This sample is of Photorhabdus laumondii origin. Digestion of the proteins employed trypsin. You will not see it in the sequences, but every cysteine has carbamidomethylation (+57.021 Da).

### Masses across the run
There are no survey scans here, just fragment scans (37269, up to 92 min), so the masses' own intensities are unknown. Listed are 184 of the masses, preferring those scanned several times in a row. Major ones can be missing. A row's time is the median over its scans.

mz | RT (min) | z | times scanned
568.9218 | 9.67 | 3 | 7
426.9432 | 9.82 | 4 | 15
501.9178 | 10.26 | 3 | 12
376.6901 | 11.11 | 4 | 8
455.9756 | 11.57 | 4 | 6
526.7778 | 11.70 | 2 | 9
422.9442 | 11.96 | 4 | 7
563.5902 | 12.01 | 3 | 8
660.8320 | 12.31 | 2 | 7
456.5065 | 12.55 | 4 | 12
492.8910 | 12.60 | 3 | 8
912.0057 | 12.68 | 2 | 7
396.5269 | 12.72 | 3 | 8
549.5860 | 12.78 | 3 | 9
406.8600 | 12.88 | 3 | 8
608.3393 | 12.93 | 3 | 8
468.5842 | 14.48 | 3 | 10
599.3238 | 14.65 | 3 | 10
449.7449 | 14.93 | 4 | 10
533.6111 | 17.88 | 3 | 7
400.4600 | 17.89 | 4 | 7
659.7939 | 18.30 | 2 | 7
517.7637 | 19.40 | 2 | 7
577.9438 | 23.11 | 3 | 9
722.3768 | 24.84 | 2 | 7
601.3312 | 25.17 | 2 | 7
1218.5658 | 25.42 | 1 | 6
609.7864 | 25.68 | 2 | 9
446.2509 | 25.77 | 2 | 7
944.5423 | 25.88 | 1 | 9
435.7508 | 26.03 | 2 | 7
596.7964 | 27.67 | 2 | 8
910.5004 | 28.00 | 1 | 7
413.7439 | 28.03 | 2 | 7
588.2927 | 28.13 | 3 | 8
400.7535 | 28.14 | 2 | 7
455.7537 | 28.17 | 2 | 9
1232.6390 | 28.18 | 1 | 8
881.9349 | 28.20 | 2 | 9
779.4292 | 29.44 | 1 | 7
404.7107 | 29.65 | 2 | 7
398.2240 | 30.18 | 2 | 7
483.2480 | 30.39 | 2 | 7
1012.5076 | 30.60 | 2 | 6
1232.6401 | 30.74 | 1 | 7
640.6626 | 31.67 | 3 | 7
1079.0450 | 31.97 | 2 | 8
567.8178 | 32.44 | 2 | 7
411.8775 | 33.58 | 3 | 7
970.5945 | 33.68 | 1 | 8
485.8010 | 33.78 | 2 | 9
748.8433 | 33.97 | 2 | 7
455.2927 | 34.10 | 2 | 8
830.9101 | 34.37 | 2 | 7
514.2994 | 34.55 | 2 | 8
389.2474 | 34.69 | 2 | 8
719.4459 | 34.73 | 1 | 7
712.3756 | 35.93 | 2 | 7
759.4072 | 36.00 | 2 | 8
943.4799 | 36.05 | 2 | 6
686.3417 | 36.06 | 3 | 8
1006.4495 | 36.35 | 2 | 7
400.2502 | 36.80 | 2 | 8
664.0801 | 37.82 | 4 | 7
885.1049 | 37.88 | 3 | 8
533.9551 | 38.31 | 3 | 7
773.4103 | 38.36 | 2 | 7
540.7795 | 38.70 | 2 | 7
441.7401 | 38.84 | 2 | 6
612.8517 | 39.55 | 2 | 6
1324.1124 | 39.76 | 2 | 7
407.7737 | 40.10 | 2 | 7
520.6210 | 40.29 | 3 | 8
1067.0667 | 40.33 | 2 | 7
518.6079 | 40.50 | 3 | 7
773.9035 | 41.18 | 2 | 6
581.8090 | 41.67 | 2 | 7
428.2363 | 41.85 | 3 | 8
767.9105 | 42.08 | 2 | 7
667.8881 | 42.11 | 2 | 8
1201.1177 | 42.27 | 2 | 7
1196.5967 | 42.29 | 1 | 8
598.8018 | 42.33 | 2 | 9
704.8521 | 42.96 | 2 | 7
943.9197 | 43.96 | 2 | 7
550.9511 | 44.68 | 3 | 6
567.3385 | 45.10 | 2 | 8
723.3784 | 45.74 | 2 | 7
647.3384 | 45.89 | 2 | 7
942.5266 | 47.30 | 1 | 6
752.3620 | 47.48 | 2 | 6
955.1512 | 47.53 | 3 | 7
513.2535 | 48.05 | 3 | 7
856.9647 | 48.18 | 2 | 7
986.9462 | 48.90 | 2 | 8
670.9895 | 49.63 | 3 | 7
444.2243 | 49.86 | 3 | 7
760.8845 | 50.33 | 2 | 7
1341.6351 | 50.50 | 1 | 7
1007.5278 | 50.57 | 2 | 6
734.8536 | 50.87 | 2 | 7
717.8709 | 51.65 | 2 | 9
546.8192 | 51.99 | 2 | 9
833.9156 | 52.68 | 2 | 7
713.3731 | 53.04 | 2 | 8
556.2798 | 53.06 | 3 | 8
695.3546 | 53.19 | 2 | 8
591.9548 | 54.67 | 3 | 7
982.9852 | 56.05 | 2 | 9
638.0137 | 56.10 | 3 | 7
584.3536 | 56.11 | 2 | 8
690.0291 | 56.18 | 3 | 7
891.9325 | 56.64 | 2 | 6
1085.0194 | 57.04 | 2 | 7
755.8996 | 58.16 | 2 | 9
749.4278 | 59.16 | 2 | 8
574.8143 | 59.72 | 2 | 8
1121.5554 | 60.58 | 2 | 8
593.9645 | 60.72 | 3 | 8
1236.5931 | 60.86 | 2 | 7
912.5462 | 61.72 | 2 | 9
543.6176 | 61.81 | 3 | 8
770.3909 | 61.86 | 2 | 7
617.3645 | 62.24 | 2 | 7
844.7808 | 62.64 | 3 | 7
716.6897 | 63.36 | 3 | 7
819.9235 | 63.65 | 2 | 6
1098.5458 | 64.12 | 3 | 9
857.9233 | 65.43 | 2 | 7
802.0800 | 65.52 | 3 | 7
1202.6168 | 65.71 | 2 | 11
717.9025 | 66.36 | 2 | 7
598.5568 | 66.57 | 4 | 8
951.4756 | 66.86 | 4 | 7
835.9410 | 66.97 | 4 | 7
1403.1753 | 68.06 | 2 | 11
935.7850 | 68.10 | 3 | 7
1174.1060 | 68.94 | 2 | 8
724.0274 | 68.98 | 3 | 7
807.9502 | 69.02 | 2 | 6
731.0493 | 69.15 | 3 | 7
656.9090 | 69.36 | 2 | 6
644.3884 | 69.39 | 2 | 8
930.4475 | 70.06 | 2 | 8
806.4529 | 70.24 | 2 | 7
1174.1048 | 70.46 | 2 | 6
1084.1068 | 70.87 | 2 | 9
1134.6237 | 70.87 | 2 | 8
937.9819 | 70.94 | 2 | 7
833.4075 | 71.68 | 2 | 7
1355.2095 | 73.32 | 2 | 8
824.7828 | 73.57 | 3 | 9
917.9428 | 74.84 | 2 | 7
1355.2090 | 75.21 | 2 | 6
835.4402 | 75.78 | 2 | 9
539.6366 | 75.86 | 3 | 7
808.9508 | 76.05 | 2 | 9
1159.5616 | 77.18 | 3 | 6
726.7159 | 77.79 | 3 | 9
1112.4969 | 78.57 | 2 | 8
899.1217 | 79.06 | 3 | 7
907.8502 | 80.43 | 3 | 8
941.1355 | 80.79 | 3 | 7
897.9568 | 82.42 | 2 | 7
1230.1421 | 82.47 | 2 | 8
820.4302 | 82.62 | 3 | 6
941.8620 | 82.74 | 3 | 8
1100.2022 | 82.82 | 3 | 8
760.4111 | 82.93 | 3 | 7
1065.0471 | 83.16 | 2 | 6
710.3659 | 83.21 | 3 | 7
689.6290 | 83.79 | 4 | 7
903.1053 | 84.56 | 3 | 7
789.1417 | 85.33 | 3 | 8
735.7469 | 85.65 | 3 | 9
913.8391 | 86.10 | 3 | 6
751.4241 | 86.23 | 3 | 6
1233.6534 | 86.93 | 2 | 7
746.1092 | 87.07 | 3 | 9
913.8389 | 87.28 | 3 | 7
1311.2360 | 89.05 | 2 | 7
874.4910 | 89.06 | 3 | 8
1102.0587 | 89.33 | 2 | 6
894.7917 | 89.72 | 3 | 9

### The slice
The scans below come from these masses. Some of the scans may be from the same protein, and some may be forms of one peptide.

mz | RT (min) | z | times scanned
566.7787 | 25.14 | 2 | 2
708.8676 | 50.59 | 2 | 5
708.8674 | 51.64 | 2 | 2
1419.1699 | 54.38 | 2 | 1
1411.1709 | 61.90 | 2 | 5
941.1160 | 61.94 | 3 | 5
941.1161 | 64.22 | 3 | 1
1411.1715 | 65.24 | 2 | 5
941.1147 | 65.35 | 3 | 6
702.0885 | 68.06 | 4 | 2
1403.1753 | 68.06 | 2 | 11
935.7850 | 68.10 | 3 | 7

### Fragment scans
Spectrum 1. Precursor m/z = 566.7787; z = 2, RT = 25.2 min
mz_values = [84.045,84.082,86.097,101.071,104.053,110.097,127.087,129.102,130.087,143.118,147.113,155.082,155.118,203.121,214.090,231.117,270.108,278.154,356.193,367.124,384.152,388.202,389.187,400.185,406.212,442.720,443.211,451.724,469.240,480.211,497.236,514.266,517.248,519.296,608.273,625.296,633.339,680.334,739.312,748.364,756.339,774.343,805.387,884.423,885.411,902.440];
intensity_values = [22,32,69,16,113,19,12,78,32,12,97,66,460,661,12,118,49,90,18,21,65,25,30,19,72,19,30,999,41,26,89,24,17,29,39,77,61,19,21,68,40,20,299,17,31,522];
Proposed sequence: VMPGDNIQMK, 99%
From: Elongation factor Tu 1 (tuf1, Q7N9B1) (or a close relative)
Assigned peaks:
  84.05 immonium Q-17
  84.08 immonium K-17
  86.10 immonium L/I
  101.07 immonium Q
  104.05 immonium M
  127.09 internal PG-28
  129.10 y1-18
  130.09 y1-17
  147.11 y1
  155.08 internal PG
  203.12 a2
  231.12 b2
  270.11 internal PGD
  278.15 y2
  356.19 internal NIQ
  384.15 internal PGDN
  388.20 y3-18
  389.19 y3-17
  400.19 internal GDNI
  406.21 y3
  442.72 y8-18^2+
  443.21 y8-17^2+
  451.72 y8^2+
  497.24 internal PGDNI
  517.25 y9^2+
  519.30 y4
  625.30 internal PGDNIQ
  633.34 y5
  748.36 y6
  805.39 y7
  884.42 y8-18
  885.41 y8-17
  902.44 y8

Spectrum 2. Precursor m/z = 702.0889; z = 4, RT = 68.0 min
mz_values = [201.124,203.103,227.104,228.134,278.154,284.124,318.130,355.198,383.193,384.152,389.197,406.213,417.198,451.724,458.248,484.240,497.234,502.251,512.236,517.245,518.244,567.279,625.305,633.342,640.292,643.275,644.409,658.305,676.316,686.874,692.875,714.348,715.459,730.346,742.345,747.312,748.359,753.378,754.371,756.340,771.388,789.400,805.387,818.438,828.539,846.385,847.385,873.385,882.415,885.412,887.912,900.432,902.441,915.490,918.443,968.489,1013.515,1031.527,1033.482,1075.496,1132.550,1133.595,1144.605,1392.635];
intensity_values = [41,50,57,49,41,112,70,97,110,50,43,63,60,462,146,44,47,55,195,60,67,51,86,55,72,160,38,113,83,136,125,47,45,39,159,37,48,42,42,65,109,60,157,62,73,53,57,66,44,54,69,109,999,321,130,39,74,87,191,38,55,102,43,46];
Compared with scan 1, this peptide measures about 1672.78 Da heavier. Shared peaks include that scan's y2, y3, y5, y6, y7, y8, y8^2+ and y9^2+.
Proposed sequence: TTDVTGTIELPEGVEMVMPGDNIQMK, 99%
From: Elongation factor Tu 1 (tuf1, Q7N9B1) (or a close relative)
Assigned peaks:
  201.12 internal VT
  203.10 b2
  227.10 internal PE
  278.15 y2
  284.12 internal PEG
  318.13 b3
  383.19 internal PEGV
  384.15 internal PGDN
  406.21 y3
  417.20 b4
  451.72 y8^2+
  497.23 internal PGDNI
  512.24 internal PEGVE
  517.25 y9^2+
  518.24 b5
  633.34 y5
  643.28 internal PEGVEM
  658.31 b7-18
  676.32 b7
  748.36 y6
  771.39 b8-18
  789.40 b8
  805.39 y7
  885.41 y8-17
  887.91 y16^2+
  900.43 b9-18
  902.44 y8
  918.44 b9
  1013.52 b10-18
  1031.53 b10
  1033.48 y9
  1132.55 y10
  1392.64 y12
Likely also present: INMMEQVLDIPSQEVISR (3+), giving b2 228.13, b6 747.31, y7 818.44, b7 846.39, y8 915.49

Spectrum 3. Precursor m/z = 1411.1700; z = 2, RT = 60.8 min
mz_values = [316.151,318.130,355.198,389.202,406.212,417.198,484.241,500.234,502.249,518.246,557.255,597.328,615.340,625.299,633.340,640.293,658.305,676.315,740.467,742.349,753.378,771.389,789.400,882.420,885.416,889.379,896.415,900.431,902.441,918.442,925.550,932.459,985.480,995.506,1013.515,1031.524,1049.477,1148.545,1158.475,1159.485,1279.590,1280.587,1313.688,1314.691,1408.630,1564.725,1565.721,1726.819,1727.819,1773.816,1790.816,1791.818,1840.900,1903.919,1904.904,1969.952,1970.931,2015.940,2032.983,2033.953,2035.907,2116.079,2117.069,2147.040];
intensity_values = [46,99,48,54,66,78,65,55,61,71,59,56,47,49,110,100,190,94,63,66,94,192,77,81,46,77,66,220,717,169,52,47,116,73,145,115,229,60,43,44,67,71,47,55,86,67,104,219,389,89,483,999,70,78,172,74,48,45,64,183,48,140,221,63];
Against scan 2, the neutral mass is about 16.00 Da heavier. Shared peaks include scan 2's b5, b7, b8, b9, b10, y3, y5 and y8. Shifted by that mass: scan 2's y9 to 1049.48, y10 to 1148.55, y12 to 1408.63.
Proposed sequence: TTDVTGTIELPEGVEMVM[Oxidation]PGDNIQMK, 99%
From: Elongation factor Tu 1 (tuf1, Q7N9B1) (or a close relative)
Assigned peaks:
  316.15 internal TDV
  318.13 b3
  389.20 a4
  406.21 y3
  417.20 b4
  500.23 b5-18
  518.25 b5
  557.26 b6-18
  625.30 internal PGDNIQ
  633.34 y5
  658.31 b7-18
  676.32 b7
  771.39 b8-18
  789.40 b8
  885.42 y8-17
  900.43 b9-18
  902.44 y8
  918.44 b9
  985.48 y9-64
  1013.52 b10-18
  1031.52 b10
  1049.48 y9
  1148.55 y10
  1279.59 y11
  1280.59 y11 M+1
  1408.63 y12
  1564.73 y14
  1565.72 y14 M+1
  1726.82 y16-64
  1727.82 y16-64 M+1
  1790.82 y16
  1791.82 y16 M+1

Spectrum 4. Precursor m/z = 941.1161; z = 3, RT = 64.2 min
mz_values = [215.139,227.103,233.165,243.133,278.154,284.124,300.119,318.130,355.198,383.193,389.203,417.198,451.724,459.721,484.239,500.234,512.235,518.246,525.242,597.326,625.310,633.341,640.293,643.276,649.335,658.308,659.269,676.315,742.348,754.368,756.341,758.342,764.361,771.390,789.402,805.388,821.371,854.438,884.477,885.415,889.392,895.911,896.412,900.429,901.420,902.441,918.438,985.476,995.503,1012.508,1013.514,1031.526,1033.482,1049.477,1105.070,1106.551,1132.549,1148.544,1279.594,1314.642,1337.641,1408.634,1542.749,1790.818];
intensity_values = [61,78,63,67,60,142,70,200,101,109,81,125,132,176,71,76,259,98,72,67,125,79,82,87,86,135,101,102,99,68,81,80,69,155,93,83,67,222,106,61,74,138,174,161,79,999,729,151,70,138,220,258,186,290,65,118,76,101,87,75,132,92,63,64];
The same neutral mass as scan 3, at another charge, but 3 min later. Shared peaks include scan 3's b10, y5, y8, y9, y10, y11, y12 and y16.
Proposed sequence: TTDVTGTIELPEGVEMVM[Oxidation]PGDNIQMK, 75%; or TTDVTGTIELPEGVEM[Oxidation]VMPGDNIQMK, 25%
Too few site-determining ions to place the modification firmly.
From: Elongation factor Tu 1 (tuf1, Q7N9B1) (or a close relative)
Assigned peaks (first sequence):
  215.14 internal TI
  227.10 internal PE
  243.13 internal IE
  278.15 y2
  284.12 internal PEG
  300.12 b3-18
  318.13 b3
  383.19 internal PEGV
  389.20 a4
  417.20 b4
  451.72 y8^2+
  500.23 b5-18
  512.24 internal PEGVE
  518.25 b5
  525.24 y9^2+
  633.34 y5
  640.29 y11^2+
  643.28 internal PEGVEM
  658.31 b7-18
  676.32 b7
  771.39 b8-18
  789.40 b8
  805.39 y7
  885.42 y8-17
  895.91 y16^2+
  896.41 y16^2+ M+1
  900.43 b9-18
  901.42 b9-18 M+1
  902.44 y8
  918.44 b9
  985.48 y9-64
  1013.51 b10-18
  1031.53 b10
  1049.48 y9
  1148.54 y10
  1279.59 y11
  1314.64 b13
  1408.63 y12
  1542.75 b15
  1790.82 y16

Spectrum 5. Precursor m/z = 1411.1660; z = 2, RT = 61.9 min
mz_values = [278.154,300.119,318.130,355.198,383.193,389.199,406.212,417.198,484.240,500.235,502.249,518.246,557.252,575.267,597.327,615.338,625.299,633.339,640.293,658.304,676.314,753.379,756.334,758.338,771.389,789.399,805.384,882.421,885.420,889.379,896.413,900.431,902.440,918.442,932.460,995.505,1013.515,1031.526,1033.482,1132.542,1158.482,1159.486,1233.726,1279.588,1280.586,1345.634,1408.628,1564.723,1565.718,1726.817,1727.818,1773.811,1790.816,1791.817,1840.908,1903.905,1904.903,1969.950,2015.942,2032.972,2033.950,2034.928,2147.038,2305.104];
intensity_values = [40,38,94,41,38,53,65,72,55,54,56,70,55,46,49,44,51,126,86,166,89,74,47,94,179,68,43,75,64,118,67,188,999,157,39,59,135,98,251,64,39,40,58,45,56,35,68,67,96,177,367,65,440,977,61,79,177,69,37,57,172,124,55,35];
The same precursor as scan 3. A modification may sit on another residue here, which would move the fragments between the two sites. The peaks in common include scan 3's b10, y3, y5, y8, y11, y12, y14 and y16.
Proposed sequence: TTDVTGTIELPEGVEM[Oxidation]VMPGDNIQMK, 99%
From: Elongation factor Tu 1 (tuf1, Q7N9B1) (or a close relative)
Assigned peaks:
  278.15 y2
  300.12 b3-18
  318.13 b3
  383.19 internal PEGV
  389.20 a4
  406.21 y3
  417.20 b4
  500.24 b5-18
  518.25 b5
  557.25 b6-18
  575.27 b6
  625.30 internal PGDNIQ
  633.34 y5
  658.30 b7-18
  676.31 b7
  771.39 b8-18
  789.40 b8
  805.38 y7
  885.42 y8-17
  900.43 b9-18
  902.44 y8
  918.44 b9
  1013.52 b10-18
  1031.53 b10
  1033.48 y9
  1132.54 y10
  1279.59 y11
  1280.59 y11 M+1
  1408.63 y12
  1564.72 y14
  1565.72 y14 M+1
  1726.82 y16-64
  1790.82 y16
  1903.91 y17
  1904.90 y17 M+1

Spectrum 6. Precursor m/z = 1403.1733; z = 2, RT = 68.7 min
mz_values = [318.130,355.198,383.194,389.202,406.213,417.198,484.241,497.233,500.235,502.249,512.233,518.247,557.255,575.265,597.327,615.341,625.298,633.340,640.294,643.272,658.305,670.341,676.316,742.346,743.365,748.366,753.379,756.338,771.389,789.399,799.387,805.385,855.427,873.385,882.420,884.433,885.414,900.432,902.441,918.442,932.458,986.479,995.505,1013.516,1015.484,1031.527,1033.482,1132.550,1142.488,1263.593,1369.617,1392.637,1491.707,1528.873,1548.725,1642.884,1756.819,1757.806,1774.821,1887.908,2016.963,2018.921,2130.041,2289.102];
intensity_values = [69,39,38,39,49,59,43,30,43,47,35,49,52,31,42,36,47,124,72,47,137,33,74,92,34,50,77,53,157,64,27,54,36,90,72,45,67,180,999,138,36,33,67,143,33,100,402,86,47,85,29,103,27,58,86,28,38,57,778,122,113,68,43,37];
The same neutral mass as scan 2, in a different charge state. Shared peaks include that scan's y3, y5, y6, y7, y8, y9, y10 and y12.
Proposed sequence: TTDVTGTIELPEGVEMVMPGDNIQMK, 99%
From: Elongation factor Tu 1 (tuf1, Q7N9B1) (or a close relative)
Assigned peaks:
  318.13 b3
  383.19 internal PEGV
  389.20 a4
  406.21 y3
  417.20 b4
  497.23 internal PGDNI
  500.24 b5-18
  512.23 internal PEGVE
  518.25 b5
  557.26 b6-18
  575.27 b6
  625.30 internal PGDNIQ
  633.34 y5
  643.27 internal PEGVEM
  658.31 b7-18
  676.32 b7
  748.37 y6
  771.39 b8-18
  789.40 b8
  805.39 y7
  884.43 y8-18
  885.41 y8-17
  900.43 b9-18
  902.44 y8
  918.44 b9
  1013.52 b10-18
  1031.53 b10
  1033.48 y9
  1132.55 y10
  1263.59 y11
  1392.64 y12
  1491.71 y13
  1548.73 y14
  1756.82 y16-18
  1757.81 y16-17
  1774.82 y16
  1887.91 y17
  2016.96 y18
  2130.04 y19

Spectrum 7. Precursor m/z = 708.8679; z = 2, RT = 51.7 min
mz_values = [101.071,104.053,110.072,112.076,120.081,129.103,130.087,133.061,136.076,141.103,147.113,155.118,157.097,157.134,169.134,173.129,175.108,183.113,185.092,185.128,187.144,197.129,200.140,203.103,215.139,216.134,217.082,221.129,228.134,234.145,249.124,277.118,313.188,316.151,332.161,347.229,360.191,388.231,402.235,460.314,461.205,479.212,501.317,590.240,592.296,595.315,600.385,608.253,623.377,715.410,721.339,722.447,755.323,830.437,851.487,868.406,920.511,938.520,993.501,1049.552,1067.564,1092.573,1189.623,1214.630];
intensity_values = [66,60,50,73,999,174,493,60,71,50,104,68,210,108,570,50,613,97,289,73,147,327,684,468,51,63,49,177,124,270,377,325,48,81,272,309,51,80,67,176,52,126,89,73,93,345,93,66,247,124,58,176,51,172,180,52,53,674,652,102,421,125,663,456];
Proposed sequence: TTFESEVYILSK, 99%
From: Elongation factor Tu 1 (tuf1, Q7N9B1) (or a close relative)
Assigned peaks:
  120.08 immonium F
  129.10 y1-18
  130.09 y1-17
  136.08 immonium Y
  147.11 y1
  175.11 a2
  185.09 b2-18
  203.10 b2
  216.13 y2-18
  217.08 internal ES
  221.13 internal TF-28
  234.15 y2
  249.12 internal TF
  277.12 internal FE
  316.15 internal SEV
  332.16 b3-18
  347.23 y3
  460.31 y4
  461.21 b4-18
  479.21 b4
  623.38 y5
  722.45 y6
  851.49 y7
  920.51 y8-18
  938.52 y8
  1049.55 y9-18
  1067.56 y9
  1214.63 y10

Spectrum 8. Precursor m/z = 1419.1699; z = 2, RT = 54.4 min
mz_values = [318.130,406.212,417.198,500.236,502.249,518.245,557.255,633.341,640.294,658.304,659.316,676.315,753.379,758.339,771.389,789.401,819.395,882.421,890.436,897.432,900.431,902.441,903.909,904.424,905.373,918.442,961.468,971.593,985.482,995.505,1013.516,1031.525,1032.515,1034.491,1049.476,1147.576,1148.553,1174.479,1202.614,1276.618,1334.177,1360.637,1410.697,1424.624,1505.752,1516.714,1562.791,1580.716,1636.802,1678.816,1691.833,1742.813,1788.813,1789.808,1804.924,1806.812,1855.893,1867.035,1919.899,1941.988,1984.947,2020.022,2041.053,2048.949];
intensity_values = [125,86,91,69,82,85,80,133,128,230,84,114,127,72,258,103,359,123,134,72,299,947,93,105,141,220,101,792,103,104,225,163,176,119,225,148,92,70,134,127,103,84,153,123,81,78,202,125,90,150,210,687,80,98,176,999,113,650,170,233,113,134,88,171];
Against scan 3, the neutral mass is about 16.00 Da heavier. Shared peaks include that scan's b8, b9, b10, y3, y5, y8, y9 and y10. Shifted by that mass: scan 3's y12 to 1424.62, y14 to 1580.72, y16 to 1806.81.
Proposed sequence: TTDVTGTIELPEGVEM[Oxidation]VM[Oxidation]PGDNIQMK, 99%
From: Elongation factor Tu 1 (tuf1, Q7N9B1) (or a close relative)
Assigned peaks:
  318.13 b3
  406.21 y3
  417.20 b4
  500.24 b5-18
  518.25 b5
  557.26 b6-18
  633.34 y5
  658.30 b7-18
  659.32 b7-18 M+1
  676.32 b7
  771.39 b8-18
  789.40 b8
  890.44 a9
  900.43 b9-18
  902.44 y8
  903.91 y16^2+
  904.42 y16^2+ M+1
  918.44 b9
  985.48 y9-64
  1013.52 b10-18
  1031.53 b10
  1032.52 b10 M+1
  1049.48 y9
  1148.55 y10
  1360.64 y12-64
  1424.62 y12
  1516.71 y14-64
  1580.72 y14
  1742.81 y16-64
  1806.81 y16
  1855.89 y17-64
  1919.90 y17
  1984.95 y18-64
  2048.95 y18

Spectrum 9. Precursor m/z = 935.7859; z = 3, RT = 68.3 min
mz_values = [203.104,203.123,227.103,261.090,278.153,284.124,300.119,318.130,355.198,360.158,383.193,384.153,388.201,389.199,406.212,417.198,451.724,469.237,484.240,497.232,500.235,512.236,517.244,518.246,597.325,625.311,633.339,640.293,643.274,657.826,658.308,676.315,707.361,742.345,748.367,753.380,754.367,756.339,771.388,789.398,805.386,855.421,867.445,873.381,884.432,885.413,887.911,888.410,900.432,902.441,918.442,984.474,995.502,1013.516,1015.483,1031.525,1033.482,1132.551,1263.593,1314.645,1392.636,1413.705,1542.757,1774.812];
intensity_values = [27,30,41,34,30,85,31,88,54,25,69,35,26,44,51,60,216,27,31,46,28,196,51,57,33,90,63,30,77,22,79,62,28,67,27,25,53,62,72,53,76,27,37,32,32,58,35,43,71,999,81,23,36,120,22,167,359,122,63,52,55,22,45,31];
Same neutral mass as scan 6, at another charge and at about the same time. Shared peaks include scan 6's y6, y7, y8, y9, y10, y11, y12 and y16.
Proposed sequence: TTDVTGTIELPEGVEMVMPGDNIQMK, 99%
From: Elongation factor Tu 1 (tuf1, Q7N9B1) (or a close relative)
Assigned peaks:
  203.10 b2
  227.10 internal PE
  261.09 internal EM
  278.15 y2
  284.12 internal PEG
  300.12 b3-18
  318.13 b3
  360.16 internal VEM
  383.19 internal PEGV
  384.15 internal PGDN
  388.20 y3-18
  389.20 a4
  406.21 y3
  417.20 b4
  451.72 y8^2+
  497.23 internal PGDNI
  500.24 b5-18
  512.24 internal PEGVE
  517.24 y9^2+
  518.25 b5
  633.34 y5
  643.27 internal PEGVEM
  658.31 b7-18
  676.32 b7
  748.37 y6
  771.39 b8-18
  789.40 b8
  805.39 y7
  884.43 y8-18
  885.41 y8-17
  887.91 y16^2+
  888.41 y16^2+ M+1
  900.43 b9-18
  902.44 y8
  918.44 b9
  1013.52 b10-18
  1031.53 b10
  1033.48 y9
  1132.55 y10
  1263.59 y11
  1314.65 b13
  1392.64 y12
  1413.71 b14
  1542.76 b15
  1774.81 y16

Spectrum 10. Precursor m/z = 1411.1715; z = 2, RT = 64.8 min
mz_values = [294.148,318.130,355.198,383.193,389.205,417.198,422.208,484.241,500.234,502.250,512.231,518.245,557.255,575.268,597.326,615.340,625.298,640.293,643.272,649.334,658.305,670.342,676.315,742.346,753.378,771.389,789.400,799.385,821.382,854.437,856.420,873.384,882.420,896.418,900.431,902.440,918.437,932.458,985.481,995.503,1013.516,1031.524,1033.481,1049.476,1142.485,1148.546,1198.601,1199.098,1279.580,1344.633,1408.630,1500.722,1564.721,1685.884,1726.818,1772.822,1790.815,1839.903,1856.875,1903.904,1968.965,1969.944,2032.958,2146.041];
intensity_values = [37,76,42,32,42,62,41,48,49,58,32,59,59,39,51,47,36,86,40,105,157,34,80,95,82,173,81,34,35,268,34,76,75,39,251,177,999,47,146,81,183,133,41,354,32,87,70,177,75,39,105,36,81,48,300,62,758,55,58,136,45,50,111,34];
Same precursor as scan 3, but 4 min later. A modification may sit on another residue here, which would move the fragments between the two sites. The peaks in common include scan 3's b9, b10, y9, y10, y11, y12, y14 and y16.
Proposed sequence: TTDVTGTIELPEGVEMVMPGDNIQM[Oxidation]K, 99%
From: Elongation factor Tu 1 (tuf1, Q7N9B1) (or a close relative)
Assigned peaks:
  294.15 y2
  318.13 b3
  383.19 internal PEGV
  389.21 a4
  417.20 b4
  422.21 y3
  500.23 b5-18
  512.23 internal PEGVE
  518.25 b5
  557.26 b6-18
  575.27 b6
  625.30 internal PGDNIQ
  643.27 internal PEGVEM
  649.33 y5
  658.31 b7-18
  676.32 b7
  771.39 b8-18
  789.40 b8
  821.38 y7
  854.44 y8-64
  900.43 b9-18
  918.44 b9
  985.48 y9-64
  1013.52 b10-18
  1031.52 b10
  1049.48 y9
  1148.55 y10
  1279.58 y11
  1344.63 y12-64
  1408.63 y12
  1500.72 y14-64
  1564.72 y14
  1726.82 y16-64
  1790.82 y16
  1839.90 y17-64
  1903.90 b18
  1968.97 y18-64
  1969.94 y18-64 M+1
  2032.96 y18
  2146.04 y19

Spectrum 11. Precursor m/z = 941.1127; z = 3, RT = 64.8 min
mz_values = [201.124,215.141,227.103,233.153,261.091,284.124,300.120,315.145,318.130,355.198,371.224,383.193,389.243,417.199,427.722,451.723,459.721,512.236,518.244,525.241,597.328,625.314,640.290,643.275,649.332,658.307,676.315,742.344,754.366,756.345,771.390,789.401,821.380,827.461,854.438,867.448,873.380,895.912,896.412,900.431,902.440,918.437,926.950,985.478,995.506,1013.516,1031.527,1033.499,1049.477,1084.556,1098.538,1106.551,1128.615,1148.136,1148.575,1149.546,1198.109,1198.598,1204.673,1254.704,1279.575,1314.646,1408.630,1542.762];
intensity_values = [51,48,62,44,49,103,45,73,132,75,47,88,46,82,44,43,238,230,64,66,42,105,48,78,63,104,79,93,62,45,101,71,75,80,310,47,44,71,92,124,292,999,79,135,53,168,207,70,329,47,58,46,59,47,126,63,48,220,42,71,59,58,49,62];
Same neutral mass as scan 5, at another charge, but 3 min later. A modification may sit on another residue here, which would move the fragments between the two sites. Recurring here: that scan's b4, b5, b7, b8, b9, b10, y11 and y12.
Proposed sequence: TTDVTGTIELPEGVEMVMPGDNIQM[Oxidation]K, 95%
From: Elongation factor Tu 1 (tuf1, Q7N9B1) (or a close relative)
Assigned peaks:
  201.12 internal VT
  215.14 internal TI
  227.10 internal PE
  261.09 internal EM
  284.12 internal PEG
  300.12 b3-18
  318.13 b3
  383.19 internal PEGV
  417.20 b4
  427.72 y8-64^2+
  459.72 y8^2+
  512.24 internal PEGVE
  518.24 b5
  525.24 y9^2+
  640.29 y11^2+
  643.28 internal PEGVEM
  649.33 y5
  658.31 b7-18
  676.32 b7
  771.39 b8-18
  789.40 b8
  821.38 y7
  854.44 y8-64
  895.91 y16^2+
  896.41 y16^2+ M+1
  900.43 b9-18
  918.44 b9
  985.48 y9-64
  1013.52 b10-18
  1031.53 b10
  1049.48 y9
  1084.56 y10-64
  1279.58 y11
  1314.65 b13
  1408.63 y12
  1542.76 b15

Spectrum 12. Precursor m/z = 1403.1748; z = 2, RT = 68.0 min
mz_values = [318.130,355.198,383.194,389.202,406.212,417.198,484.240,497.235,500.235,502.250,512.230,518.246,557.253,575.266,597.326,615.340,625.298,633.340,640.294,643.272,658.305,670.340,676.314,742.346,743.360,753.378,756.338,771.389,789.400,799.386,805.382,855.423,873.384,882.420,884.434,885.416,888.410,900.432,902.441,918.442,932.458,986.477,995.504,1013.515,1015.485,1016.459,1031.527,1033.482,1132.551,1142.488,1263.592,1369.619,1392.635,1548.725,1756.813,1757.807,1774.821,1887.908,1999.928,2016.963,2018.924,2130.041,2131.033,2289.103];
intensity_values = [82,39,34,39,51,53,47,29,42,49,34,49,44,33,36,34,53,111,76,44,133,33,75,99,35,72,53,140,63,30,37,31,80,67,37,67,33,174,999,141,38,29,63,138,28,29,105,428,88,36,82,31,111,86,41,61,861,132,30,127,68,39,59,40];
The same neutral mass as scan 9, in a different charge state and at about the same time. The peaks in common include scan 9's y5, y7, y8, y9, y10, y11, y12 and y16.
Proposed sequence: TTDVTGTIELPEGVEMVMPGDNIQMK, 99%
From: Elongation factor Tu 1 (tuf1, Q7N9B1) (or a close relative)
Assigned peaks:
  318.13 b3
  383.19 internal PEGV
  389.20 a4
  406.21 y3
  417.20 b4
  497.24 internal PGDNI
  500.24 b5-18
  512.23 internal PEGVE
  518.25 b5
  557.25 b6-18
  575.27 b6
  625.30 internal PGDNIQ
  633.34 y5
  643.27 internal PEGVEM
  658.31 b7-18
  676.31 b7
  771.39 b8-18
  789.40 b8
  805.38 y7
  884.43 y8-18
  885.42 y8-17
  900.43 b9-18
  902.44 y8
  918.44 b9
  1013.52 b10-18
  1016.46 y9-17
  1031.53 b10
  1033.48 y9
  1132.55 y10
  1263.59 y11
  1392.64 y12
  1548.73 y14
  1756.81 y16-18
  1757.81 y16-17
  1774.82 y16
  1887.91 y17
  1999.93 y18-17
  2016.96 y18
  2130.04 y19
  2131.03 y19 M+1

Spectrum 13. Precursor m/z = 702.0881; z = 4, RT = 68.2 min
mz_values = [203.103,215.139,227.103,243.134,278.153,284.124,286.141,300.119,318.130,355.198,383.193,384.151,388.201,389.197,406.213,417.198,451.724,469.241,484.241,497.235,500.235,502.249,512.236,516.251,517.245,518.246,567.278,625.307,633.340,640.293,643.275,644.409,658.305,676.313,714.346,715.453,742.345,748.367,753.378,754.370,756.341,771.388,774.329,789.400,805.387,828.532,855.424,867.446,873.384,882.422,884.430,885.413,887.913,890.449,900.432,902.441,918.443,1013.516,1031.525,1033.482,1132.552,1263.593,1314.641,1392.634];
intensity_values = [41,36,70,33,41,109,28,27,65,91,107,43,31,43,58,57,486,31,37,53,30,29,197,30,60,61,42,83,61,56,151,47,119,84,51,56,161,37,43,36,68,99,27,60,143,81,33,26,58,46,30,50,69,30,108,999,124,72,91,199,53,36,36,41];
The same precursor as scan 2 and at about the same time. The peaks in common include scan 2's y7, y8, y8^2+, y9, y9^2+, y10, y12 and y16^2+.
Proposed sequence: TTDVTGTIELPEGVEMVMPGDNIQMK, 99%
From: Elongation factor Tu 1 (tuf1, Q7N9B1) (or a close relative)
Assigned peaks:
  203.10 b2
  215.14 internal TI
  227.10 internal PE
  243.13 internal IE
  278.15 y2
  284.12 internal PEG
  286.14 internal EGV
  300.12 b3-18
  318.13 b3
  383.19 internal PEGV
  384.15 internal PGDN
  388.20 y3-18
  389.20 a4
  406.21 y3
  417.20 b4
  451.72 y8^2+
  497.24 internal PGDNI
  500.24 b5-18
  512.24 internal PEGVE
  517.25 y9^2+
  518.25 b5
  633.34 y5
  643.28 internal PEGVEM
  658.31 b7-18
  676.31 b7
  748.37 y6
  771.39 b8-18
  789.40 b8
  805.39 y7
  884.43 y8-18
  885.41 y8-17
  887.91 y16^2+
  890.45 a9
  900.43 b9-18
  902.44 y8
  918.44 b9
  1013.52 b10-18
  1031.53 b10
  1033.48 y9
  1132.55 y10
  1263.59 y11
  1314.64 b13
  1392.63 y12

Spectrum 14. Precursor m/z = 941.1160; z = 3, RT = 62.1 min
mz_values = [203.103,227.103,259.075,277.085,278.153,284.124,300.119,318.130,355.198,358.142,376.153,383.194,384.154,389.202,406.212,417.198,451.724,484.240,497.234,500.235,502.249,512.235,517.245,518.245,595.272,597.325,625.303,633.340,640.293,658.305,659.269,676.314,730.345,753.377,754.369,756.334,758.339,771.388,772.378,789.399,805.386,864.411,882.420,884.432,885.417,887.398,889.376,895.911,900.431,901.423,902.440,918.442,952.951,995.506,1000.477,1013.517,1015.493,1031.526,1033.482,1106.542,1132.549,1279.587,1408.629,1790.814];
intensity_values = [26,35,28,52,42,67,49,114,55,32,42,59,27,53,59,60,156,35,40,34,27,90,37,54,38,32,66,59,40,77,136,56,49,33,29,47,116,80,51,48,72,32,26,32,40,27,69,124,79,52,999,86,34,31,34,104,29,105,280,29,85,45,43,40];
Same neutral mass as scan 3, at another charge. A modification may sit on another residue here, which would move the fragments between the two sites. The peaks in common include that scan's b9, b10, y3, y5, y8, y11, y12 and y16.
Proposed sequence: TTDVTGTIELPEGVEM[Oxidation]VMPGDNIQMK, 99%
From: Elongation factor Tu 1 (tuf1, Q7N9B1) (or a close relative)
Assigned peaks:
  203.10 b2
  227.10 internal PE
  259.08 internal EM[Oxidation]-18
  277.09 internal EM[Oxidation]
  278.15 y2
  284.12 internal PEG
  300.12 b3-18
  318.13 b3
  358.14 internal VEM[Oxidation]-18
  376.15 internal VEM[Oxidation]
  383.19 internal PEGV
  384.15 internal PGDN
  389.20 a4
  406.21 y3
  417.20 b4
  451.72 y8^2+
  497.23 internal PGDNI
  500.24 b5-18
  512.24 internal PEGVE
  517.25 y9^2+
  518.25 b5
  625.30 internal PGDNIQ
  633.34 y5
  640.29 y11^2+
  658.31 b7-18
  659.27 internal PEGVEM[Oxidation]
  676.31 b7
  771.39 b8-18
  789.40 b8
  805.39 y7
  884.43 y8-18
  885.42 y8-17
  887.40 y16-17^2+
  895.91 y16^2+
  900.43 b9-18
  901.42 b9-18 M+1
  902.44 y8
  918.44 b9
  1013.52 b10-18
  1031.53 b10
  1033.48 y9
  1132.55 y10
  1279.59 y11
  1408.63 y12
  1790.81 y16

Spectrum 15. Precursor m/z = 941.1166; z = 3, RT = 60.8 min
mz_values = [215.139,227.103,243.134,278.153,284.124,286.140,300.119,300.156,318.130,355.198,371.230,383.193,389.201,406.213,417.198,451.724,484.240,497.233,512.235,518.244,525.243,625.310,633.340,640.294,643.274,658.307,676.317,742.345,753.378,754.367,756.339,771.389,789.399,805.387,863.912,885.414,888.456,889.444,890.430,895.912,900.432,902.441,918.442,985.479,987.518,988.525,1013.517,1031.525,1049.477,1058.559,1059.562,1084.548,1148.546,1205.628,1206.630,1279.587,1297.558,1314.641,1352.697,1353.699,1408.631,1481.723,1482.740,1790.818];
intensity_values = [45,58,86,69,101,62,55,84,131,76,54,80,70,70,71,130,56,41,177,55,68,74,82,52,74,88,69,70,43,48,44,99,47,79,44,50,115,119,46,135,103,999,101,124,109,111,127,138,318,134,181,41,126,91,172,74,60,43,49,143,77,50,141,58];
Same neutral mass as scan 10, in a different charge state, but 4 min earlier. A modification may sit on another residue here, which would move the fragments between the two sites. Shared peaks include scan 10's b8, b9, b10, y9, y10, y11, y12 and y16.
Proposed sequence: TTDVTGTIELPEGVEMVM[Oxidation]PGDNIQMK, 99%
From: Elongation factor Tu 1 (tuf1, Q7N9B1) (or a close relative)
Assigned peaks:
  215.14 internal TI
  227.10 internal PE
  243.13 internal IE
  278.15 y2
  284.12 internal PEG
  286.14 internal EGV
  300.12 b3-18
  318.13 b3
  383.19 internal PEGV
  389.20 a4
  406.21 y3
  417.20 b4
  451.72 y8^2+
  497.23 internal PGDNI
  512.24 internal PEGVE
  518.24 b5
  525.24 y9^2+
  633.34 y5
  640.29 y11^2+
  643.27 internal PEGVEM
  658.31 b7-18
  676.32 b7
  771.39 b8-18
  789.40 b8
  805.39 y7
  863.91 y16-64^2+
  885.41 y8-17
  895.91 y16^2+
  900.43 b9-18
  902.44 y8
  918.44 b9
  985.48 y9-64
  1013.52 b10-18
  1031.53 b10
  1049.48 y9
  1084.55 y10-64
  1148.55 y10
  1279.59 y11
  1314.64 b13
  1408.63 y12
  1790.82 y16

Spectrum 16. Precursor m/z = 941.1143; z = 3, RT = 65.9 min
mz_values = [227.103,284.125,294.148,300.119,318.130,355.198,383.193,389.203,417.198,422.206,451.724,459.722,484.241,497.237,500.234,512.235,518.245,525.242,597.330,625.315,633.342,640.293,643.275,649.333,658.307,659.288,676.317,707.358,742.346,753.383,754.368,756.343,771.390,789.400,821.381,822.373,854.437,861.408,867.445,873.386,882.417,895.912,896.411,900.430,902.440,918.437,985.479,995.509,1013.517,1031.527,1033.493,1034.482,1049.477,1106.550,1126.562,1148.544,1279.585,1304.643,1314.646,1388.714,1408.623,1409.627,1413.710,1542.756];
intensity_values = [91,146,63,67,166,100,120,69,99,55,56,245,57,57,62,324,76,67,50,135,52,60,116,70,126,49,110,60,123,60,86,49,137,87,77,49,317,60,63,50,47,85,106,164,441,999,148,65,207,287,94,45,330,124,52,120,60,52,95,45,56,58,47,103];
Same neutral mass as scan 5, in a different charge state, but 4 min later. A modification may sit on another residue here, which would move the fragments between the two sites. Recurring here: that scan's b4, b5, b7, b8, b9, b10, y11 and y12.
Proposed sequence: TTDVTGTIELPEGVEMVMPGDNIQM[Oxidation]K, 95%
From: Elongation factor Tu 1 (tuf1, Q7N9B1) (or a close relative)
Assigned peaks:
  227.10 internal PE
  284.13 internal PEG
  294.15 y2
  300.12 b3-18
  318.13 b3
  383.19 internal PEGV
  389.20 a4
  417.20 b4
  422.21 y3
  459.72 y8^2+
  497.24 internal PGDNI
  500.23 b5-18
  512.24 internal PEGVE
  518.25 b5
  525.24 y9^2+
  640.29 y11^2+
  643.28 internal PEGVEM
  649.33 y5
  658.31 b7-18
  676.32 b7
  771.39 b8-18
  789.40 b8
  821.38 y7
  822.37 y7 M+1
  854.44 y8-64
  895.91 y16^2+
  896.41 y16^2+ M+1
  900.43 b9-18
  918.44 b9
  985.48 y9-64
  1013.52 b10-18
  1031.53 b10
  1049.48 y9
  1148.54 y10
  1279.59 y11
  1314.65 b13
  1408.62 y12
  1409.63 y12 M+1
  1413.71 b14
  1542.76 b15

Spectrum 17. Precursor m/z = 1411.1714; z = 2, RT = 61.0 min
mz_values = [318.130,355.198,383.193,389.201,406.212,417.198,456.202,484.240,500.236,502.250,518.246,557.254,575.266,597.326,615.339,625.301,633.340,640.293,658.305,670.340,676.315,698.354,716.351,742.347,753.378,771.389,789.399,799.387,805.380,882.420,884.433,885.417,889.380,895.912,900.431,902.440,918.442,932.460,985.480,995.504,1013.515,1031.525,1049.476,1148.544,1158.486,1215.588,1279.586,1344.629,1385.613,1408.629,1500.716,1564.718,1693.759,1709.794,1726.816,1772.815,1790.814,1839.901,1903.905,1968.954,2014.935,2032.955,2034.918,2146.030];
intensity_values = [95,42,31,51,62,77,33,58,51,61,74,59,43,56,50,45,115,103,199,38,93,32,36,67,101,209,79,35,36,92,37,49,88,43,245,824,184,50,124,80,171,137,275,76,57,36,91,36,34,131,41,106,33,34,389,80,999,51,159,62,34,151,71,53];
Same precursor as scan 10, but 4 min earlier. A modification may sit on another residue here, which would move the fragments between the two sites. Recurring here: scan 10's y9, y10, y11, y12, y14, y16, y18 and y19.
Proposed sequence: TTDVTGTIELPEGVEMVM[Oxidation]PGDNIQMK, 99%
From: Elongation factor Tu 1 (tuf1, Q7N9B1) (or a close relative)
Assigned peaks:
  318.13 b3
  383.19 internal PEGV
  389.20 a4
  406.21 y3
  417.20 b4
  500.24 b5-18
  518.25 b5
  557.25 b6-18
  575.27 b6
  625.30 internal PGDNIQ
  633.34 y5
  658.31 b7-18
  676.32 b7
  771.39 b8-18
  789.40 b8
  805.38 y7
  884.43 y8-18
  885.42 y8-17
  895.91 y16^2+
  900.43 b9-18
  902.44 y8
  918.44 b9
  985.48 y9-64
  1013.52 b10-18
  1031.53 b10
  1049.48 y9
  1148.54 y10
  1215.59 y11-64
  1279.59 y11
  1344.63 y12-64
  1408.63 y12
  1500.72 y14-64
  1564.72 y14
  1693.76 y15
  1726.82 y16-64
  1790.81 y16
  1839.90 y17-64
  1903.91 y17
  1968.95 y18-64
  2014.94 y18-18
  2032.96 y18
  2146.03 y19

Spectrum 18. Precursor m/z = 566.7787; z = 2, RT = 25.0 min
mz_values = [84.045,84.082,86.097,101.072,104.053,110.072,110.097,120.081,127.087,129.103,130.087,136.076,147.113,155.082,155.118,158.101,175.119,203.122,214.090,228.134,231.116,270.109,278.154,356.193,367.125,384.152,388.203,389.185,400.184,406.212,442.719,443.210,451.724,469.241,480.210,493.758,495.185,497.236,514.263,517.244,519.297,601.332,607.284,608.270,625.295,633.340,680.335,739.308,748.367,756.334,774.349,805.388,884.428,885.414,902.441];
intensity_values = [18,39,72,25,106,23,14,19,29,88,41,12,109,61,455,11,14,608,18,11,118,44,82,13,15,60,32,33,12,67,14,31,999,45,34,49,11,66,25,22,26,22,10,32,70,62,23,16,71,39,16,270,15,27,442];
The same precursor as scan 1 and at about the same time. Recurring here: scan 1's y3, y4, y5, y6, y7, y8, y8^2+ and y9^2+.
Proposed sequence: VMPGDNIQMK, 99%
From: Elongation factor Tu 1 (tuf1, Q7N9B1) (or a close relative)
Assigned peaks:
  84.05 immonium Q-17
  84.08 immonium K-17
  86.10 immonium L/I
  101.07 immonium Q
  104.05 immonium M
  127.09 internal PG-28
  129.10 y1-18
  130.09 y1-17
  147.11 y1
  155.08 internal PG
  203.12 a2
  228.13 internal NI
  231.12 b2
  270.11 internal PGD
  278.15 y2
  356.19 internal NIQ
  384.15 internal PGDN
  388.20 y3-18
  389.19 y3-17
  400.18 internal GDNI
  406.21 y3
  442.72 y8-18^2+
  443.21 y8-17^2+
  451.72 y8^2+
  497.24 internal PGDNI
  517.24 y9^2+
  519.30 y4
  625.30 internal PGDNIQ
  633.34 y5
  748.37 y6
  805.39 y7
  884.43 y8-18
  885.41 y8-17
  902.44 y8

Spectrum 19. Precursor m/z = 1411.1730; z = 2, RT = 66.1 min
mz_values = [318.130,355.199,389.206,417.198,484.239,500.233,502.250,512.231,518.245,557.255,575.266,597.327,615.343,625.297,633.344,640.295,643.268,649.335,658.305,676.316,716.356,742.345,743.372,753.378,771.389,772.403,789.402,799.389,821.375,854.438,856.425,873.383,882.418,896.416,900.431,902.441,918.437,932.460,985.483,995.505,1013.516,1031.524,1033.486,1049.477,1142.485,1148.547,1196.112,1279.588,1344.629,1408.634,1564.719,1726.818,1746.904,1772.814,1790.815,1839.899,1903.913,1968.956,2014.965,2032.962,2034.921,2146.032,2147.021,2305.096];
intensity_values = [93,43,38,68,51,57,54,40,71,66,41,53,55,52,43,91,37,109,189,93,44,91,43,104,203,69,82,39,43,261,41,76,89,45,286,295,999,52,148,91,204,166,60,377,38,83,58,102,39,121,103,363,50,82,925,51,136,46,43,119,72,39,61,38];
Proposed sequence: TTDVTGTIELPEGVEMVM[Oxidation]PGDNIQMK, 50%; or TTDVTGTIELPEGVEMVMPGDNIQM[Oxidation]K, 45%
Too few site-determining ions to place the modification firmly.
From: Elongation factor Tu 1 (tuf1, Q7N9B1) (or a close relative)
Assigned peaks (first sequence):
  318.13 b3
  389.21 a4
  417.20 b4
  500.23 b5-18
  512.23 internal PEGVE
  518.25 b5
  557.26 b6-18
  575.27 b6
  625.30 internal PGDNIQ
  633.34 y5
  643.27 internal PEGVEM
  658.31 b7-18
  676.32 b7
  771.39 b8-18
  772.40 b8-18 M+1
  789.40 b8
  900.43 b9-18
  902.44 y8
  918.44 b9
  985.48 y9-64
  1013.52 b10-18
  1031.52 b10
  1049.48 y9
  1148.55 y10
  1279.59 y11
  1344.63 y12-64
  1408.63 y12
  1564.72 y14
  1726.82 y16-64
  1790.82 y16
  1839.90 y17-64
  1903.91 y17
  1968.96 y18-64
  2032.96 y18
  2146.03 y19
  2147.02 y19 M+1

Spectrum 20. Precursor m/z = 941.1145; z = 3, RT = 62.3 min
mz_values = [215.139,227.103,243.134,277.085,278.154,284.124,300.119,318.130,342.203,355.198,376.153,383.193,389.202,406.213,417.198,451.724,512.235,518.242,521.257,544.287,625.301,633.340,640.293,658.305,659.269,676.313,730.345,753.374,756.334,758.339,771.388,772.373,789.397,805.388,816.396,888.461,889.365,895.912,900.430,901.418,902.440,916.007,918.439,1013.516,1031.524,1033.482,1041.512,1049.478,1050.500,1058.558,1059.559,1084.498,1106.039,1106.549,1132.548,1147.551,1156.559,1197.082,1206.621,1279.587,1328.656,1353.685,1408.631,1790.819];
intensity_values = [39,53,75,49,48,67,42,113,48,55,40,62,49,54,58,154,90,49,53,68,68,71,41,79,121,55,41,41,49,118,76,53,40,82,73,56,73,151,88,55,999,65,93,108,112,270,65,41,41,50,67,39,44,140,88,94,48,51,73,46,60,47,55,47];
The same precursor as scan 16, but 4 min earlier. A modification may sit on another residue here, which would move the fragments between the two sites. Shared peaks include that scan's b7, b8, b9, b10, y11, y11^2+, y12 and y16^2+.
Proposed sequence: TTDVTGTIELPEGVEM[Oxidation]VMPGDNIQMK, 98%
From: Elongation factor Tu 1 (tuf1, Q7N9B1) (or a close relative)
Assigned peaks:
  215.14 internal TI
  227.10 internal PE
  243.13 internal IE
  277.09 internal EM[Oxidation]
  278.15 y2
  284.12 internal PEG
  300.12 b3-18
  318.13 b3
  376.15 internal VEM[Oxidation]
  383.19 internal PEGV
  389.20 a4
  406.21 y3
  417.20 b4
  451.72 y8^2+
  512.24 internal PEGVE
  518.24 b5
  625.30 internal PGDNIQ
  633.34 y5
  640.29 y11^2+
  658.31 b7-18
  659.27 internal PEGVEM[Oxidation]
  676.31 b7
  771.39 b8-18
  789.40 b8
  805.39 y7
  895.91 y16^2+
  900.43 b9-18
  901.42 b9-18 M+1
  902.44 y8
  918.44 b9
  1013.52 b10-18
  1031.52 b10
  1033.48 y9
  1132.55 y10
  1279.59 y11
  1408.63 y12
  1790.82 y16

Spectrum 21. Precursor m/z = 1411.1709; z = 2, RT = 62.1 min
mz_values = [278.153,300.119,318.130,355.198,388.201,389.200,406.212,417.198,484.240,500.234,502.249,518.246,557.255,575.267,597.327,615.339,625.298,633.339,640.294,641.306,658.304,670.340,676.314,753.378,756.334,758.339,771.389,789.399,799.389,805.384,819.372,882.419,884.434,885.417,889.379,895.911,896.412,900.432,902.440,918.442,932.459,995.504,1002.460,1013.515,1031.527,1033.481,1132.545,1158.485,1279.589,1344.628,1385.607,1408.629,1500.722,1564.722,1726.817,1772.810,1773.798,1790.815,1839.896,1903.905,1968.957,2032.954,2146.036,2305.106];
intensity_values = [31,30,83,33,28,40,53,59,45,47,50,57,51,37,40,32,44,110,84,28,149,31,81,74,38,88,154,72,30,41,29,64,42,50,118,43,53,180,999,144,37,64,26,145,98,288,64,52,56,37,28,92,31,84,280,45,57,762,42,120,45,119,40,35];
The same neutral mass as scan 15, at another charge. A modification may sit on another residue here, which would move the fragments between the two sites. Recurring here: that scan's y3, y5, y7, y8, y11, y12, y16 and y16^2+.
Proposed sequence: TTDVTGTIELPEGVEM[Oxidation]VMPGDNIQMK, 99%
From: Elongation factor Tu 1 (tuf1, Q7N9B1) (or a close relative)
Assigned peaks:
  278.15 y2
  300.12 b3-18
  318.13 b3
  388.20 y3-18
  389.20 a4
  406.21 y3
  417.20 b4
  500.23 b5-18
  518.25 b5
  557.26 b6-18
  575.27 b6
  625.30 internal PGDNIQ
  633.34 y5
  658.30 b7-18
  676.31 b7
  771.39 b8-18
  789.40 b8
  805.38 y7
  884.43 y8-18
  885.42 y8-17
  895.91 y16^2+
  896.41 y16^2+ M+1
  900.43 b9-18
  902.44 y8
  918.44 b9
  1013.52 b10-18
  1031.53 b10
  1033.48 y9
  1132.55 y10
  1279.59 y11
  1344.63 y12-64
  1408.63 y12
  1500.72 y14-64
  1564.72 y14
  1726.82 y16-64
  1772.81 y16-18
  1773.80 y16-17
  1790.82 y16
  1839.90 y17-64
  1903.91 y17
  1968.96 y18-64
  2032.95 y18
  2146.04 y19

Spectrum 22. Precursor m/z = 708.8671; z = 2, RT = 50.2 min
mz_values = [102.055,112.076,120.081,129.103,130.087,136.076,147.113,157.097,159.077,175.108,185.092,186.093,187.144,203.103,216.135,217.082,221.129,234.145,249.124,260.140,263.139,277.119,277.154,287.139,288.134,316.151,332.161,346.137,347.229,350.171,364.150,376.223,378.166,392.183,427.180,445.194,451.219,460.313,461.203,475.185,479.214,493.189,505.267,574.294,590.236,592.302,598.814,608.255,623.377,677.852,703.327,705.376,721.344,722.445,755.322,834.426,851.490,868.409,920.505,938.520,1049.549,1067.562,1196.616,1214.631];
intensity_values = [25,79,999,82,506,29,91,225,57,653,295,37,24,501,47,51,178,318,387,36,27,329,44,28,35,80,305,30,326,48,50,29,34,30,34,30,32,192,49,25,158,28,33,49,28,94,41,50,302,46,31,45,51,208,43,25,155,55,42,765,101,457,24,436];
Same precursor as scan 7, but 2 min earlier. Recurring here: scan 7's y3, y4, y5, y6, y7, y8, y9 and y10.
Proposed sequence: TTFESEVYILSK, 99%
From: Elongation factor Tu 1 (tuf1, Q7N9B1) (or a close relative)
Assigned peaks:
  102.06 immonium E
  120.08 immonium F
  129.10 y1-18
  130.09 y1-17
  136.08 immonium Y
  147.11 y1
  175.11 a2
  185.09 b2-18
  186.09 b2-18 M+1
  203.10 b2
  216.14 y2-18
  217.08 internal ES
  221.13 internal TF-28
  234.15 y2
  249.12 internal TF
  263.14 internal VY
  277.12 internal FE
  277.15 internal YI
  316.15 internal SEV
  332.16 b3-18
  346.14 internal FES-18
  347.23 y3
  350.17 b3
  364.15 internal FES
  376.22 internal VYI
  378.17 internal TFE
  392.18 internal EVY
  445.19 internal ESEV
  451.22 a4
  460.31 y4
  461.20 b4-18
  479.21 b4
  493.19 internal FESE
  505.27 internal EVYI
  598.81 y10-18^2+
  623.38 y5
  722.45 y6
  851.49 y7
  920.51 y8-18
  938.52 y8
  1049.55 y9-18
  1067.56 y9
  1196.62 y10-18
  1214.63 y10

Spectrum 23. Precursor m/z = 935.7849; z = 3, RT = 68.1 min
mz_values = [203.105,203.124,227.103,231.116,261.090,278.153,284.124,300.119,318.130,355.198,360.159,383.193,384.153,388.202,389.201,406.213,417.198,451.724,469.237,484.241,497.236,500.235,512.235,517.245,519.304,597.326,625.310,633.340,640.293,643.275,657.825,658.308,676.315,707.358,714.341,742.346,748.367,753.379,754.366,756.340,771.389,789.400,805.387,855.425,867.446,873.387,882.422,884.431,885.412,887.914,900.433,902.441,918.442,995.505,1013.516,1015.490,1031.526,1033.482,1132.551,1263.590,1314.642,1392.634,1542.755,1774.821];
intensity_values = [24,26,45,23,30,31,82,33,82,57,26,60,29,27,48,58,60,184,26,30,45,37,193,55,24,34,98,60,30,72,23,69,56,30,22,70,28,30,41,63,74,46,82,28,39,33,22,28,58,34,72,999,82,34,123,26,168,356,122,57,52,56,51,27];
Same neutral mass as scan 6, in a different charge state. Shared peaks include that scan's y6, y7, y8, y9, y10, y11, y12 and y16.
Proposed sequence: TTDVTGTIELPEGVEMVMPGDNIQMK, 99%
From: Elongation factor Tu 1 (tuf1, Q7N9B1) (or a close relative)
Assigned peaks:
  203.11 b2
  203.12 internal MV-28
  227.10 internal PE
  231.12 internal MV
  261.09 internal EM
  278.15 y2
  284.12 internal PEG
  300.12 b3-18
  318.13 b3
  360.16 internal VEM
  383.19 internal PEGV
  384.15 internal PGDN
  388.20 y3-18
  389.20 a4
  406.21 y3
  417.20 b4
  451.72 y8^2+
  469.24 internal ELPE
  497.24 internal PGDNI
  500.24 b5-18
  512.24 internal PEGVE
  517.25 y9^2+
  633.34 y5
  643.28 internal PEGVEM
  658.31 b7-18
  676.32 b7
  748.37 y6
  771.39 b8-18
  789.40 b8
  805.39 y7
  884.43 y8-18
  885.41 y8-17
  887.91 y16^2+
  900.43 b9-18
  902.44 y8
  918.44 b9
  1013.52 b10-18
  1031.53 b10
  1033.48 y9
  1132.55 y10
  1263.59 y11
  1314.64 b13
  1392.63 y12
  1542.76 b15
  1774.82 y16

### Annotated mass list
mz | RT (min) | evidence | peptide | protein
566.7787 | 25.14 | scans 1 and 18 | VMPGDNIQMK | tuf1 (or a close relative)
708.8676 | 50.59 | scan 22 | TTFESEVYILSK | tuf1 (or a close relative)
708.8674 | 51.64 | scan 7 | TTFESEVYILSK | tuf1 (or a close relative)
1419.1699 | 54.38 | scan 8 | TTDVTGTIELPEGVEM[Oxidation]VM[Oxidation]PGDNIQMK | tuf1 (or a close relative)
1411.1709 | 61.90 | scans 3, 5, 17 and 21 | TTDVTGTIELPEGVEM[Oxidation]VMPGDNIQMK | tuf1 (or a close relative)
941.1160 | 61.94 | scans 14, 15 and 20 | TTDVTGTIELPEGVEM[Oxidation]VMPGDNIQMK | tuf1 (or a close relative)
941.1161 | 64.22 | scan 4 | TTDVTGTIELPEGVEMVM[Oxidation]PGDNIQMK (site uncertain) | tuf1 (or a close relative)
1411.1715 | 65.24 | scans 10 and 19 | TTDVTGTIELPEGVEMVMPGDNIQM[Oxidation]K | tuf1 (or a close relative)
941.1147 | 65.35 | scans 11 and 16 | TTDVTGTIELPEGVEMVMPGDNIQM[Oxidation]K | tuf1 (or a close relative)
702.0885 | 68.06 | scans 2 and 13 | TTDVTGTIELPEGVEMVMPGDNIQMK | tuf1 (or a close relative)
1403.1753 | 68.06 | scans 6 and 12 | TTDVTGTIELPEGVEMVMPGDNIQMK | tuf1 (or a close relative)
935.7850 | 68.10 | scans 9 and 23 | TTDVTGTIELPEGVEMVMPGDNIQMK | tuf1 (or a close relative)

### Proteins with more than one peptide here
- Scans 1, 2, 3, 4, 5, 6, 7, 8, 9, 10, 11, 12, 13, 14, 15, 16, 17, 18, 19, 20, 21, 22 and 23: 3 peptides of Elongation factor Tu 1 (tuf1, Q7N9B1). These scans cover residues 303-314 and 335-360 of its 394 residues. Each could also come from a close relative.